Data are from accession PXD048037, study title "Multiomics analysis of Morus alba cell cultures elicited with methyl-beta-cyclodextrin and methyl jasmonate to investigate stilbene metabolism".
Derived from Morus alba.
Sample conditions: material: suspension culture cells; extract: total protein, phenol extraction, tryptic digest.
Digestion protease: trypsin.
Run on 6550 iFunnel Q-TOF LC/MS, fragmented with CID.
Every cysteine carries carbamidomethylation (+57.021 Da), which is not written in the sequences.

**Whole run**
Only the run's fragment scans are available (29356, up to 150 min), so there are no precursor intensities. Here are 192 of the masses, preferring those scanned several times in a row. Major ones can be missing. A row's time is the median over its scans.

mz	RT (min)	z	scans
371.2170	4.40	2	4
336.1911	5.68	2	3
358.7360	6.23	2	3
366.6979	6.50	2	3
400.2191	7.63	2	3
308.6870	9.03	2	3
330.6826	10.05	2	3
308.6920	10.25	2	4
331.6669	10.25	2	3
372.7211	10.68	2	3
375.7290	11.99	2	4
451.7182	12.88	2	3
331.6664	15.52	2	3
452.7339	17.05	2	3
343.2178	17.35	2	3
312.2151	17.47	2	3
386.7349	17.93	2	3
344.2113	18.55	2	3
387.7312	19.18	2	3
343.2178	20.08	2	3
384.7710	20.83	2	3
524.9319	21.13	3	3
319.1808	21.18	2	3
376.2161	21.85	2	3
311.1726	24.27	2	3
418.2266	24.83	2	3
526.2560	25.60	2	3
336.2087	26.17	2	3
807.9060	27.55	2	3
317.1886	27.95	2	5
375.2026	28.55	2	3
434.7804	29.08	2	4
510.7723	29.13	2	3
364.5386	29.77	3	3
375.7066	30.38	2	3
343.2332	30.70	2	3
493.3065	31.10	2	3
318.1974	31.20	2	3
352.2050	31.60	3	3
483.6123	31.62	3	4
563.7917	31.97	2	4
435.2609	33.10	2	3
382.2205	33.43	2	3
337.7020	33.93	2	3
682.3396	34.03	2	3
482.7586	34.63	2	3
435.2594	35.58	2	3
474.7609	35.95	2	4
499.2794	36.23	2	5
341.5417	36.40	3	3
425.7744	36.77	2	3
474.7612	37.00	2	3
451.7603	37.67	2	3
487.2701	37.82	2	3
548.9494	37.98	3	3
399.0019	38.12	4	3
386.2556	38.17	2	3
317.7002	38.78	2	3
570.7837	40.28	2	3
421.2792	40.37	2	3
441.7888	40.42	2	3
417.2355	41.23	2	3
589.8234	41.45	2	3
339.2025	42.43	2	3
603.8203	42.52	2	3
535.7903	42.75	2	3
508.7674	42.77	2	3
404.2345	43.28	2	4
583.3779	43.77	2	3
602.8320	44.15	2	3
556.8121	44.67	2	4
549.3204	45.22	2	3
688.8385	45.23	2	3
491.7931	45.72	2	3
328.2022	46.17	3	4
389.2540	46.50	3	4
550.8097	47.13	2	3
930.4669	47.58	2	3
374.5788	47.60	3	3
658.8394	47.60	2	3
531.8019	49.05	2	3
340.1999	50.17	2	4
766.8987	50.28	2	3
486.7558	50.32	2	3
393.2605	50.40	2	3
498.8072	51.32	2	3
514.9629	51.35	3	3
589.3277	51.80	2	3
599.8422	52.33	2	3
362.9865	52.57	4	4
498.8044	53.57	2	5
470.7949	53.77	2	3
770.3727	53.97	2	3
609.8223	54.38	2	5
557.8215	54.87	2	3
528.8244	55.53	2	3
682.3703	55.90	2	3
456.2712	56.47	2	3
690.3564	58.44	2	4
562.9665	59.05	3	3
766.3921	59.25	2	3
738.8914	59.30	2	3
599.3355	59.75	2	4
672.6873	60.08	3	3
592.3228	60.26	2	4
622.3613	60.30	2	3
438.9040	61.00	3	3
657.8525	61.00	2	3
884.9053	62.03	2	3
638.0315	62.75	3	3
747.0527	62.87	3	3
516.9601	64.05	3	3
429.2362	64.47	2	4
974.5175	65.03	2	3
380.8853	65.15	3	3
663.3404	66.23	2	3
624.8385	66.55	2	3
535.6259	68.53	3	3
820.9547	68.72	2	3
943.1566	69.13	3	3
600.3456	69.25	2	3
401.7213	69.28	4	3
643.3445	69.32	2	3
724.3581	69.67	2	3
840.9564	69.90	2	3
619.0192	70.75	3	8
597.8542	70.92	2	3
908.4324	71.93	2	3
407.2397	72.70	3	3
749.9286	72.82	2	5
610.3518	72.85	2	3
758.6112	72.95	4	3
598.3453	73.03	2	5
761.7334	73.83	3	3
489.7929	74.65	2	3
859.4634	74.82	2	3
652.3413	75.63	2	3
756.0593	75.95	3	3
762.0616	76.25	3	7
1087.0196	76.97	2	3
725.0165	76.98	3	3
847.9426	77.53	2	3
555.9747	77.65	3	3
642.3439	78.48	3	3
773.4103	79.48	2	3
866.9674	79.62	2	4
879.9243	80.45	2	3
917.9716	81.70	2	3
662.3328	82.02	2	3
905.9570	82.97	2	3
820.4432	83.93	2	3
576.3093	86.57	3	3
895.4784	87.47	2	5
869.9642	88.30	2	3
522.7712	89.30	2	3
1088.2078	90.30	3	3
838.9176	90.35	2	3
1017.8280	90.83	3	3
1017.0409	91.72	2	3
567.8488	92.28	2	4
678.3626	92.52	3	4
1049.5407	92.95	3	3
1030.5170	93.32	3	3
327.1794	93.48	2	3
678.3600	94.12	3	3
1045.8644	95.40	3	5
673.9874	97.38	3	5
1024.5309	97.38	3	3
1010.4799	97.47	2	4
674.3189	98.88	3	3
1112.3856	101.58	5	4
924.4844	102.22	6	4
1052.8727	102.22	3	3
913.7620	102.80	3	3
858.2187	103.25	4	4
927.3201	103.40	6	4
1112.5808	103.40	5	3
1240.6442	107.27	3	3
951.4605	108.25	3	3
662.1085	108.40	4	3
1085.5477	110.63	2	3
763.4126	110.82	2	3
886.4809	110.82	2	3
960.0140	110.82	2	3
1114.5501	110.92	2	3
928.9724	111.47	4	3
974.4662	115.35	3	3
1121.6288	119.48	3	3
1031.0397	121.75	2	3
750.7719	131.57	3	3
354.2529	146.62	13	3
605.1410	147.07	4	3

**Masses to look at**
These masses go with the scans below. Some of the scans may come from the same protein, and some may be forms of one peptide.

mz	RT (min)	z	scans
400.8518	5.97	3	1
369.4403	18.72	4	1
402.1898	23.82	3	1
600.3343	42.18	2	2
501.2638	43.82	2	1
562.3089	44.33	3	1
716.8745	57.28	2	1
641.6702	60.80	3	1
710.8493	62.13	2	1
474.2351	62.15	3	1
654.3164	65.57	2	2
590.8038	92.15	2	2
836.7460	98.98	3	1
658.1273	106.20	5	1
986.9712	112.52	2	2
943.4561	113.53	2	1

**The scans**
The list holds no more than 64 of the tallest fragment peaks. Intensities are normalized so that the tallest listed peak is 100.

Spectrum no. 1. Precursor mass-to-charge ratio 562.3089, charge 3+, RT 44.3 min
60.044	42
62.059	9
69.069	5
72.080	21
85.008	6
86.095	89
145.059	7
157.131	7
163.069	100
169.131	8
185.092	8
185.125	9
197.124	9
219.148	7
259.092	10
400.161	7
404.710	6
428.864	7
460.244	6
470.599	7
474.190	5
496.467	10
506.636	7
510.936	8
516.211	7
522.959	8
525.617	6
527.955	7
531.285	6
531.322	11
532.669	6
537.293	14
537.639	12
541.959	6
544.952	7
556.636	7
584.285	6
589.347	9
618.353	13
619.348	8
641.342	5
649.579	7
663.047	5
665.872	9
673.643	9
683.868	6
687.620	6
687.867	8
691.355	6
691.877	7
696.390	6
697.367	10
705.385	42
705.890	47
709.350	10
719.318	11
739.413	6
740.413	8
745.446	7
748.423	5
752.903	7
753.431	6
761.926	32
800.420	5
Peak identities: no ion series assigned
Candidate: unidentified

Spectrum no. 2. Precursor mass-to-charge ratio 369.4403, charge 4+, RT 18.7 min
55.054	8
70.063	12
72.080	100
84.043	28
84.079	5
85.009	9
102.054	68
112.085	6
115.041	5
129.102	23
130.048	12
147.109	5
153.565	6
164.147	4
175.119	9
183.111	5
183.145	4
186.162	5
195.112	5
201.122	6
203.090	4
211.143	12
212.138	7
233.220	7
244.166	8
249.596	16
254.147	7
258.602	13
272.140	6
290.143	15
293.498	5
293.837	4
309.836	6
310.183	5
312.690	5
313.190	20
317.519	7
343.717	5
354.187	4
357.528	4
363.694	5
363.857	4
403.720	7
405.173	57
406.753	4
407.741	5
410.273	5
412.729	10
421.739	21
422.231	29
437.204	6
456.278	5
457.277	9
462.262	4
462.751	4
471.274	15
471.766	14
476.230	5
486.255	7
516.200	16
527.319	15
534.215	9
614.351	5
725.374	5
Peak identities: y1 (175.119), y2 (290.143), y3 (405.173), y3 2+ (203.090), y4 (534.215), b4 (486.255), b5 (614.351), b7 2+ (421.739), b9 3+ (357.528), y4-H2O (516.200), b7-H2O 2+ (412.729), b8-H2O 2+ (462.262), b8-NH3 2+ (462.751), int. EVKV (456.278), V immonium (72.080), E-H2O immonium (84.043), K-NH3 immonium (84.079), E immonium (102.054)
Candidate: KEEVKVEVEDDR 0.99
Source protein: SHSP domain-containing protein (L484_006026, W9QE87, Morus notabilis)

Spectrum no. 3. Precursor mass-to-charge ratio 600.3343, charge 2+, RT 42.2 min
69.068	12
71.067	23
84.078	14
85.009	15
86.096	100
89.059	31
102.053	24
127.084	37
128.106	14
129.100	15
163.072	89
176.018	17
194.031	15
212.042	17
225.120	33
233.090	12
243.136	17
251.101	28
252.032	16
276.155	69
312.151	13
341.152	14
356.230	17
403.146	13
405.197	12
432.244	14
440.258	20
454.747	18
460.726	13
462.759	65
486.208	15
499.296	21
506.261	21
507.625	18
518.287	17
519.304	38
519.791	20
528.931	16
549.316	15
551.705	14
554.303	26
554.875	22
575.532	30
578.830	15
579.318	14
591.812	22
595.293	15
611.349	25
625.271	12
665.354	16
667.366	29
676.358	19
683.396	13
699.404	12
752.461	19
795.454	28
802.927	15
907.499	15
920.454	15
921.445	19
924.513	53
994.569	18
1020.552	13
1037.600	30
Peak identities: y2 (163.072), y3 (276.155), y4 (405.197), y5 (518.287), b4 (440.258), b5 (611.349), b8 (924.513), b8 2+ (462.759), b9 (1037.600), b9 2+ (519.304), b6-NH3 (665.354), b8-NH3 (907.499), b10-NH3 2+ (554.303), precursor-NH3 2+ (591.812), int. IE (243.136), int. K(+43.01)AI (356.230), L/I immonium (86.096)
Candidate: KPDVK(+43.01)AIEISG 0.90
Source protein: SHSP domain-containing protein (L484_006026, W9QE87, Morus notabilis)

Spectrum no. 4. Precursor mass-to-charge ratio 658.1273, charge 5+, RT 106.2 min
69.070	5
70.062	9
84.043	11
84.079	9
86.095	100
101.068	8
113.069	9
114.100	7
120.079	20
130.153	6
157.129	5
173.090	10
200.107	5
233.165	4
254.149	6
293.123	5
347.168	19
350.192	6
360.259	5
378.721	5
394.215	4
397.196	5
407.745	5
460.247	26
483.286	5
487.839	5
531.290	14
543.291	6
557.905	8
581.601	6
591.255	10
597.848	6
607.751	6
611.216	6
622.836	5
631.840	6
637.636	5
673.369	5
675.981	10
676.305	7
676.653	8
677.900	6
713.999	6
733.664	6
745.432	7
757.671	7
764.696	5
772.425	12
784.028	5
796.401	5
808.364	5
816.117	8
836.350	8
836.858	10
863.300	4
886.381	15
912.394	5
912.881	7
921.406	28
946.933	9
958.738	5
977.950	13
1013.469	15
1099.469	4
Peak identities: y3 (347.168), y4 (460.247), y5 (531.290), y7 (772.425), b2 (173.090), b15 2+ (836.350), b15 3+ (557.905), b17 2+ (921.406), b18 2+ (977.950), b19 2+ (1013.469), b19 3+ (675.981), y12-NH3 2+ (622.836), b17-H2O 2+ (912.394), L/I immonium (86.095), F immonium (120.079), b15 2+ M+1 (836.858)
Candidate: ATGDIHIDDHHTNEDVALAIGTAFLQALGDR 0.90
Source protein: Imidazoleglycerol-phosphate dehydratase (L484_004457, W9QM52, Morus notabilis)

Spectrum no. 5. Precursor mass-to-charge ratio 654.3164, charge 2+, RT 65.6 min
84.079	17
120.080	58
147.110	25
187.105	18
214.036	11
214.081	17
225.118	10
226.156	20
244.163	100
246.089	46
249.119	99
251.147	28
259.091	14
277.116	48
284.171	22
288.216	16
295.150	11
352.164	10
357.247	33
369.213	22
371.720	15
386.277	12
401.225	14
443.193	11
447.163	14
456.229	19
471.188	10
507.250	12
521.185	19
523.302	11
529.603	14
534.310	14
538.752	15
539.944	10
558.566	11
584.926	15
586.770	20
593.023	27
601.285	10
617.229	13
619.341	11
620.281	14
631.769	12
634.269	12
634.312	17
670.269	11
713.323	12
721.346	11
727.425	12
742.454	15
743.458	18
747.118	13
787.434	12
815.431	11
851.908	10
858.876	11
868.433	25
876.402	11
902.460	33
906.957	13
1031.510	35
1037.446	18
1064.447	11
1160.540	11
Peak identities: y1 (147.110), y2 (244.163), y3 (357.247), y7 (787.434), y8 (902.460), y9 (1031.510), y10 (1160.540), b2 (277.116), b4 (521.185), b5 (634.269), b9 (1064.447), y2-H2O (226.156), y9-H2O 2+ (507.250), a2 (249.119), K-NH3 immonium (84.079), F immonium (120.080)
Candidate: FEEDLDAMLPK 0.99
Source protein: Formate dehydrogenase, mitochondrial (L484_008428, W9SX88, Morus notabilis)

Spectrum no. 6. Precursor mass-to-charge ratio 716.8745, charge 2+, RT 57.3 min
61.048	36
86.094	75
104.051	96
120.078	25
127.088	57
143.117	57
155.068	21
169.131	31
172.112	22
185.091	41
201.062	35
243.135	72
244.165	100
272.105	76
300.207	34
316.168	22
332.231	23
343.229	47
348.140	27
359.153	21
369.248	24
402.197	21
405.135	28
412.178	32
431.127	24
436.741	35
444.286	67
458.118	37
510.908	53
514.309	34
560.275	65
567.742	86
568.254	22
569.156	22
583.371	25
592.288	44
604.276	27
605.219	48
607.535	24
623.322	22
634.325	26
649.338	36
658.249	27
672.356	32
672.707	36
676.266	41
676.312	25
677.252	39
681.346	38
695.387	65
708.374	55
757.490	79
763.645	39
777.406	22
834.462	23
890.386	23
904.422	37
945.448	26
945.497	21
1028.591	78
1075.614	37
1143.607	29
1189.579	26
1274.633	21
Peak identities: y2 (244.165), y3 (343.229), y4 (444.286), y7 (757.490), y10 (1028.591), y11 (1143.607), y13 2+ (681.346), b7 (676.266), b9 (890.386), b12 (1189.579), y13-H2O 2+ (672.356), b3-H2O (272.105), b7-H2O (658.249), L/I immonium (86.094), M immonium (104.051)
Candidate: ASMDN(+0.98)GVLTVTVPK 0.95
Source protein: SHSP domain-containing protein (L484_006026, W9QE87, Morus notabilis)

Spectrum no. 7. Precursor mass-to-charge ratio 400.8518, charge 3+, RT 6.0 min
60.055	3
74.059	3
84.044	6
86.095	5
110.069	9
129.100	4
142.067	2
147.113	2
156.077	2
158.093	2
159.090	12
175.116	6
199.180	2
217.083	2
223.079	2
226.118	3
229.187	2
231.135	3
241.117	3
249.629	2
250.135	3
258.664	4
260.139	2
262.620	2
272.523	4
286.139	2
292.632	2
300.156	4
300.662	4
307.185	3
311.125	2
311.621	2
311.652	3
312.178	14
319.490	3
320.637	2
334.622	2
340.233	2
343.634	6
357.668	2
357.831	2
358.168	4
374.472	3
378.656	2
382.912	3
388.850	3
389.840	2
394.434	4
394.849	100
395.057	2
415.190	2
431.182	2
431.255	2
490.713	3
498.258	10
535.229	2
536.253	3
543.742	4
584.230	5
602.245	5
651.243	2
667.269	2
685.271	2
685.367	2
Peak identities: y1 (175.116), y2 (312.178), y3 (498.258), y3 2+ (249.629), y4 2+ (300.156), y5 2+ (357.668), y8 2+ (536.253), b5 (602.245), y1-NH3 (158.093), y3-NH3 2+ (241.117), b5-H2O (584.230), b6-H2O (685.271), b6-NH3 2+ (343.634), a2 (217.083), precursor-H2O 3+ (394.849), T immonium (74.059), E-H2O immonium (84.044), H immonium (110.069), W immonium (159.090)
Candidate: EDKNDTWHR 0.99
Source protein: SHSP domain-containing protein (L484_006026, W9QE87, Morus notabilis)

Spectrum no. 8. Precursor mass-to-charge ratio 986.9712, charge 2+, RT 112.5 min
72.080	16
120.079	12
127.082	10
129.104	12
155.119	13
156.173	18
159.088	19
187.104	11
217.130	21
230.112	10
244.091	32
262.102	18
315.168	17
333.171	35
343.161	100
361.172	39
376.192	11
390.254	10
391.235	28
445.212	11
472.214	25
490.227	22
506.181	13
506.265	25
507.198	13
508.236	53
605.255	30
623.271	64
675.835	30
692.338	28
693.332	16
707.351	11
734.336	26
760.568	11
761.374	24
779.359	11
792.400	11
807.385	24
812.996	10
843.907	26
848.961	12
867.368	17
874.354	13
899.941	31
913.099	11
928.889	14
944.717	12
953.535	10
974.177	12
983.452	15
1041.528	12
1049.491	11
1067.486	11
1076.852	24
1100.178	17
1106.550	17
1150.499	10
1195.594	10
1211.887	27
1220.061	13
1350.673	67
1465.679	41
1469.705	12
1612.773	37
Peak identities: y3 (391.235), y4 (506.265), y5 (692.338), y9 (1106.550), y11 (1350.673), y11 2+ (675.835), y12 (1465.679), y13 (1612.773), y15 2+ (899.941), b3 (262.102), b4 (361.172), b5 (508.236), b6 (623.271), b10 (1067.486), y1-H2O (129.104), b3-H2O (244.091), b4-H2O (343.161), b5-H2O (490.227), b6-H2O (605.255), b10-H2O (1049.491), V immonium (72.080), F immonium (120.079)
Candidate: SSSVFDPFSLDVWDPFK 0.99
Source protein: SHSP domain-containing protein (L484_006026, W9QE87, Morus notabilis)

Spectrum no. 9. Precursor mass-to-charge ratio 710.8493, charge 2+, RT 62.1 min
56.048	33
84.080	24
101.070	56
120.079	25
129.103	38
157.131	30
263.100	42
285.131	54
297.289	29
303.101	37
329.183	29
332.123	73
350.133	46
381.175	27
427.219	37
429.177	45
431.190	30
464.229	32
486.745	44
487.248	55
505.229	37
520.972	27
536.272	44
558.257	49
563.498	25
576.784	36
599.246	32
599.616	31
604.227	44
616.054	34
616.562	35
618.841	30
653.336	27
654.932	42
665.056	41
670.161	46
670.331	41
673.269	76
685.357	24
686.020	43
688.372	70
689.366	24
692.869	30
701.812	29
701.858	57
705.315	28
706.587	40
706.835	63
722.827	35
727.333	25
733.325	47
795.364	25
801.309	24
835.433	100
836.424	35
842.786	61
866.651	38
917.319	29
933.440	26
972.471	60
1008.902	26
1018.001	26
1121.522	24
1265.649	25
Peak identities: y6 (688.372), y7 (835.433), y8 (972.471), y8 2+ (486.745), y9 2+ (536.272), y11 2+ (653.336), b2 (263.100), b3 (350.133), b6 (733.325), y4-NH3 (487.248), b3-H2O (332.123), b4-H2O (431.190), int. PSEL (427.219), F immonium (120.079)
Candidate: DFSVHFPSELSR 0.99
Source protein: SHSP domain-containing protein (L484_006026, W9QE87, Morus notabilis)

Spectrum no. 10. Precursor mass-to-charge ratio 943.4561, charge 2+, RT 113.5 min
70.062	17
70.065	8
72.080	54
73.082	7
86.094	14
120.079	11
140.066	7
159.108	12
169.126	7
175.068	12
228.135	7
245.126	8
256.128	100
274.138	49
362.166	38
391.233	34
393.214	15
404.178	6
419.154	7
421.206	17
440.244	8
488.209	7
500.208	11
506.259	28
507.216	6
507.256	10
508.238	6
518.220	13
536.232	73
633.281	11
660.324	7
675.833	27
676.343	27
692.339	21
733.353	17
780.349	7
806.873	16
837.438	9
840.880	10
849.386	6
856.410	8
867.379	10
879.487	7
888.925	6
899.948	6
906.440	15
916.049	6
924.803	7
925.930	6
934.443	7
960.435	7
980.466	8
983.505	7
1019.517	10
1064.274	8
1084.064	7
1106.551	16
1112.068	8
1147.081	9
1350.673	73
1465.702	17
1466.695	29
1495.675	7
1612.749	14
Relative to scan 8, this peptide measures about 87.03 Da lighter. Shared peaks include that scan's y4, y5, y9, y11, y11 2+, y12, y13 and y15 2+. Moved by the same mass: that scan's b4 to 274.138 (b3 here), b5 to 421.206 (b4 here), b6 to 536.232 (b5 here), b10 to 980.466 (b9 here).
Peak identities: y3 (391.233), y4 (506.259), y5 (692.339), y7 (906.440), y8 (1019.517), y9 (1106.551), y11 (1350.673), y11 2+ (675.833), y12 (1465.702), y12 2+ (733.353), y13 (1612.749), y13 2+ (806.873), y14 2+ (856.410), y15 2+ (899.948), b3 (274.138), b4 (421.206), b5 (536.232), b6 (633.281), b7 (780.349), b8 (867.379), b9 (980.466), b13 (1495.675), b3-H2O (256.128), b5-H2O (518.220), b8-H2O (849.386), a4 (393.214), a5 (508.238), precursor-H2O 2+ (934.443), int. PF (245.126), P immonium (70.065), V immonium (72.080), L/I immonium (86.094), F immonium (120.079), V immonium M+1 (73.082), y12 M+1 (1466.695)
Candidate: SSVFDPFSLDVWDPFK 0.99
Source protein: SHSP domain-containing protein (L484_006026, W9QE87, Morus notabilis)

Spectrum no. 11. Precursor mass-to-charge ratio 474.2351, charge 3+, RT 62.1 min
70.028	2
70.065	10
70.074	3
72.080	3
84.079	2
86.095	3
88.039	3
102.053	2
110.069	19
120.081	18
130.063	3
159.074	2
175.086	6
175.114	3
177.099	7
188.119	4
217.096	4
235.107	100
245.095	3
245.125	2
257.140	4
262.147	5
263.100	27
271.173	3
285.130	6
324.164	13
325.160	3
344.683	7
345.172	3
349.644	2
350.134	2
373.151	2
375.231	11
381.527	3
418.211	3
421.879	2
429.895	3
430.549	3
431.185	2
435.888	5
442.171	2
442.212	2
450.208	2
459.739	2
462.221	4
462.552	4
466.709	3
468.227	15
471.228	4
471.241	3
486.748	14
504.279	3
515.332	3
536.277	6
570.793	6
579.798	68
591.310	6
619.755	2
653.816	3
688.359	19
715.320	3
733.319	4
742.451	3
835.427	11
The same neutral mass as scan 9, in a different charge state and at about the same time. The peaks in common include scan 9's b2, b3, b6, y6, y7, y8 2+ and y9 2+.
Peak identities: y2 (262.147), y3 (375.231), y3 2+ (188.119), y4 (504.279), y5 (591.310), y6 (688.359), y6 2+ (344.683), y7 (835.427), y7 2+ (418.211), y8 2+ (486.748), y9 2+ (536.277), y10 2+ (579.798), y11 3+ (435.888), b2 (263.100), b3 (350.134), b6 (733.319), y2-NH3 (245.125), y10-H2O 2+ (570.793), b2-H2O (245.095), b4-H2O (431.185), b6-H2O (715.320), b8-H2O 2+ (450.208), a1 (88.039), a2 (235.107), precursor-H2O 3+ (468.227), int. SVH (324.164), int. FSVH (471.228), P immonium (70.065), V immonium (72.080), L/I immonium (86.095), E immonium (102.053), H immonium (110.069), F immonium (120.081)
Candidate: DFSVHFPSELSR 0.99
Source protein: SHSP domain-containing protein (L484_006026, W9QE87, Morus notabilis)

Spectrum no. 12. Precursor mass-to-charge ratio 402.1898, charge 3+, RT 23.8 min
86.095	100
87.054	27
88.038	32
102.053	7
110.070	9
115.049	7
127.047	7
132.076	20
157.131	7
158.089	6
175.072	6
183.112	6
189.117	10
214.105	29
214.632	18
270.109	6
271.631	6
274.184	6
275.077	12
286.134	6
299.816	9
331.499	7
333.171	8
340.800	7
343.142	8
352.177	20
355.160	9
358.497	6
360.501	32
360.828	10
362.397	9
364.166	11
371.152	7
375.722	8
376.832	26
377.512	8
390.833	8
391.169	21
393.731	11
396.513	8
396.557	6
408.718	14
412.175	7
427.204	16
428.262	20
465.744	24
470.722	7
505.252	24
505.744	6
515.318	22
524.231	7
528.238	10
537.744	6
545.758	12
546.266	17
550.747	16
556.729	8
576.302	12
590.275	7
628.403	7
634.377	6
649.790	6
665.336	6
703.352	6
Peak identities: y3 (427.204), y3 2+ (214.105), y4 (590.275), y5 (703.352), y5 2+ (352.177), y6 2+ (408.718), y7 2+ (465.744), y8 2+ (545.758), b2 (275.077), a1 (87.054), precursor-NH3 3+ (396.513), L/I immonium (86.095), D immonium (88.038), H immonium (110.070)
Candidate: NCNLLYHDR 0.99
Source protein: Formate dehydrogenase, mitochondrial (L484_008428, W9SX88, Morus notabilis)

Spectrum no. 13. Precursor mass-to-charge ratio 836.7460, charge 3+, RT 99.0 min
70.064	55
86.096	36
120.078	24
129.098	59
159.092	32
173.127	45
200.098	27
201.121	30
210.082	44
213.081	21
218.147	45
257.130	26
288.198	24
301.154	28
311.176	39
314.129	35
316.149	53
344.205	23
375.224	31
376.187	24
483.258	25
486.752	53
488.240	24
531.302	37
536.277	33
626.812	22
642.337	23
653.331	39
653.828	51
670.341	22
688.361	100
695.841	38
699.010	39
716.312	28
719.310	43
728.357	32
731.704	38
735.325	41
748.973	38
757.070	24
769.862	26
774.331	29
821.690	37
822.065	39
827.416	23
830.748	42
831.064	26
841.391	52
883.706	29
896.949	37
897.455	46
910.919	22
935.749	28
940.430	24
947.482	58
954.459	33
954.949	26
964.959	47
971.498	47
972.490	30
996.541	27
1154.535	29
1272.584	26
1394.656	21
Compared with scan 9, this peptide measures about 1087.53 Da heavier. Shared peaks include scan 9's y6, y8, y8 2+, y9 2+ and y11 2+.
Peak identities: y6 (688.361), y8 (972.490), y8 2+ (486.752), y9 2+ (536.277), y11 2+ (653.331), y15 2+ (896.949), y16 2+ (954.459), y19 2+ (1154.535), b2 (201.121), b3 (316.149), b6 (716.312), b15 2+ (910.919), y6-H2O (670.341), a2 (173.127), precursor-H2O 3+ (830.748), precursor-NH3 3+ (831.064), P immonium (70.064), L/I immonium (86.096), F immonium (120.078), W immonium (159.092), y11 2+ M+1 (653.828), y15 2+ M+1 (897.455)
Candidate: SLDVWDPFKDFSVHFPSELSR 0.90
Source protein: SHSP domain-containing protein (L484_006026, W9QE87, Morus notabilis)

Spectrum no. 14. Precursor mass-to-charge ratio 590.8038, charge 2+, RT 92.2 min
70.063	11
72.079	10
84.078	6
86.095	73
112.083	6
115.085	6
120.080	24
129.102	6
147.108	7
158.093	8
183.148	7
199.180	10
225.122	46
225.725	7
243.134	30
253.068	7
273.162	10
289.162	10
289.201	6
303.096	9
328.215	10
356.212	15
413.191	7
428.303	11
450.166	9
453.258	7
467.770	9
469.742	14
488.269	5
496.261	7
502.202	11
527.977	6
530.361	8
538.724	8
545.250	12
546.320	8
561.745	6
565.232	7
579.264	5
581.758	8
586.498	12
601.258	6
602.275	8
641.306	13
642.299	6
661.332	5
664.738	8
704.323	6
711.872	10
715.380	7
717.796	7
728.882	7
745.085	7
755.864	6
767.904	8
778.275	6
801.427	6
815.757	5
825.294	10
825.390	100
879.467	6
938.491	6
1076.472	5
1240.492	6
Peak identities: y5 (641.306), y7 (825.390), y7 2+ (413.191), y8 (938.491), y8 2+ (469.742), b2 (243.134), b3 (356.212), y1-NH3 (158.093), b2-H2O (225.122), P immonium (70.063), L/I immonium (86.095), F immonium (120.080)
Candidate: (+42.01)-SLIPSFFDGR 0.80
Source protein: a variant or close relative of SHSP domain-containing protein (L484_006026, W9QE87, Morus notabilis), if the peptide is right

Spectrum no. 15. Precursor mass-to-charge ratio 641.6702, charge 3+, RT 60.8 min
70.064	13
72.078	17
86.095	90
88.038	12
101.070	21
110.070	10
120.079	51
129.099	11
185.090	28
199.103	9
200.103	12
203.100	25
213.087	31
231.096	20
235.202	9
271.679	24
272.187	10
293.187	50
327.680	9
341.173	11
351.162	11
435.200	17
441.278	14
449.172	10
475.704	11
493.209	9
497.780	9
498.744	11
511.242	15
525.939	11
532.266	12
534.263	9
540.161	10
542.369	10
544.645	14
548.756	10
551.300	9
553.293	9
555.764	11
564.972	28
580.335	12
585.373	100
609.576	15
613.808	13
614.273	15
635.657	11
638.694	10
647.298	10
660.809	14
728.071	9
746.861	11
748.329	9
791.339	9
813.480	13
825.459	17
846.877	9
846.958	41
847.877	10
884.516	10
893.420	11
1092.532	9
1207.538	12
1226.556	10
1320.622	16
Peak identities: y5 (585.373), y5 2+ (293.187), y7 (813.480), y8 (884.516), y10 2+ (580.335), y15 2+ (846.958), y15 3+ (564.972), b2 (231.096), b10 2+ (555.764), b14 2+ (746.861), y9-H2O 2+ (497.780), b2-H2O (213.087), b8-H2O (893.420), b9-H2O 2+ (511.242), b10-H2O (1092.532), b11-H2O (1207.538), b12-H2O (1320.622), b12-H2O 2+ (660.809), a2 (203.100), precursor-H2O 3+ (635.657), int. QA (200.103), int. PEAH (435.200), int. PEAHV (534.263), P immonium (70.064), L/I immonium (86.095), D immonium (88.038), Q immonium (101.070), H immonium (110.070), F immonium (120.079)
Candidate: ETPEAHVFQADLPGLK(+43.01)K 0.20; or ETPEAHVFQADLPGLKK(+43.01) 0.20
The doubt is over which residue is modified.
Source protein: SHSP domain-containing protein (L484_006026, W9QE87, Morus notabilis), if the peptide is right

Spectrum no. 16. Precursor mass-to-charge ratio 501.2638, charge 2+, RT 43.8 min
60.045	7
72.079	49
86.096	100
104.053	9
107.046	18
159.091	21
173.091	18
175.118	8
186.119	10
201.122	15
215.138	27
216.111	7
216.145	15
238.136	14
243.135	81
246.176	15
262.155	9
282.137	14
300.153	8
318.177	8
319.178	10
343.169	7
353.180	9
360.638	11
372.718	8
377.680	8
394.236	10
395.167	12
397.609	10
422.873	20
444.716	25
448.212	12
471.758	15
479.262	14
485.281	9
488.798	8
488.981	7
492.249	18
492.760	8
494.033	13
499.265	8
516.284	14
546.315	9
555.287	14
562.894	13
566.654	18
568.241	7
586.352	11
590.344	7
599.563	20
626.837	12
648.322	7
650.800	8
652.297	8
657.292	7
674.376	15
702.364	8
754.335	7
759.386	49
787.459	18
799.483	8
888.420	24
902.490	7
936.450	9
Peak identities: y1 (175.118), y5 (516.284), y6 (702.364), y7 (759.386), y8 (888.420), y8 2+ (444.716), b2 (243.135), b3 (300.153), b6 (657.292), y5-NH3 (499.265), y6-NH3 2+ (343.169), a2 (215.138), precursor-H2O 2+ (492.249), L/I immonium (86.096), W immonium (159.091)
Candidate: IEGWGNLGR 0.99
Source protein: TCP domain-containing protein (L484_010801, W9SIL5, Morus notabilis)

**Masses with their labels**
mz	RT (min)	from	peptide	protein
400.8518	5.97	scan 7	EDKNDTWHR	SHSP domain-containing protein (W9QE87)
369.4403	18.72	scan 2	KEEVKVEVEDDR	SHSP domain-containing protein (W9QE87)
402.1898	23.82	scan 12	NCNLLYHDR	Formate dehydrogenase, mitochondrial (W9SX88)
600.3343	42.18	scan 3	KPDVK(+43.01)AIEISG	SHSP domain-containing protein (W9QE87)
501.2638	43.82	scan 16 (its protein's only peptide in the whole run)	IEGWGNLGR	TCP domain-containing protein (W9SIL5) (rests on one peptide)
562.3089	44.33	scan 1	no label	-
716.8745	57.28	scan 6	ASMDN(+0.98)GVLTVTVPK	SHSP domain-containing protein (W9QE87)
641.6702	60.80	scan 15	ETPEAHVFQADLPGLK(+43.01)K (only a guess)	SHSP domain-containing protein (W9QE87), if the peptide is right
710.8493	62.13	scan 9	DFSVHFPSELSR	SHSP domain-containing protein (W9QE87)
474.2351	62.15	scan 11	DFSVHFPSELSR	SHSP domain-containing protein (W9QE87)
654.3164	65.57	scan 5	FEEDLDAMLPK	Formate dehydrogenase, mitochondrial (W9SX88)
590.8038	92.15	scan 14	(+42.01)-SLIPSFFDGR (uncertain)	a variant or close relative of SHSP domain-containing protein (W9QE87), if the peptide is right
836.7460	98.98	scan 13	SLDVWDPFKDFSVHFPSELSR	SHSP domain-containing protein (W9QE87)
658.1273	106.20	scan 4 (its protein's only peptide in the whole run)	ATGDIHIDDHHTNEDVALAIGTAFLQALGDR	Imidazoleglycerol-phosphate dehydratase (W9QM52) (rests on one peptide)
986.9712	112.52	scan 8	SSSVFDPFSLDVWDPFK	SHSP domain-containing protein (W9QE87)
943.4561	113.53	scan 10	SSVFDPFSLDVWDPFK	SHSP domain-containing protein (W9QE87)

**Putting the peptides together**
- Scans 2, 3, 6, 7, 8, 9, 10, 11 and 13: 8 peptides of SHSP domain-containing protein (L484_006026, W9QE87, Morus notabilis). These scans cover residues 13-41, 71-82, 95-103, 128-141 and 146-156 of its 156 residues. Scans 14 and 15 may belong here too.
- Scans 5 and 12: 2 peptides of Formate dehydrogenase, mitochondrial (L484_008428, W9SX88, Morus notabilis). These scans cover residues 219-227 and 242-252 of its 383 residues.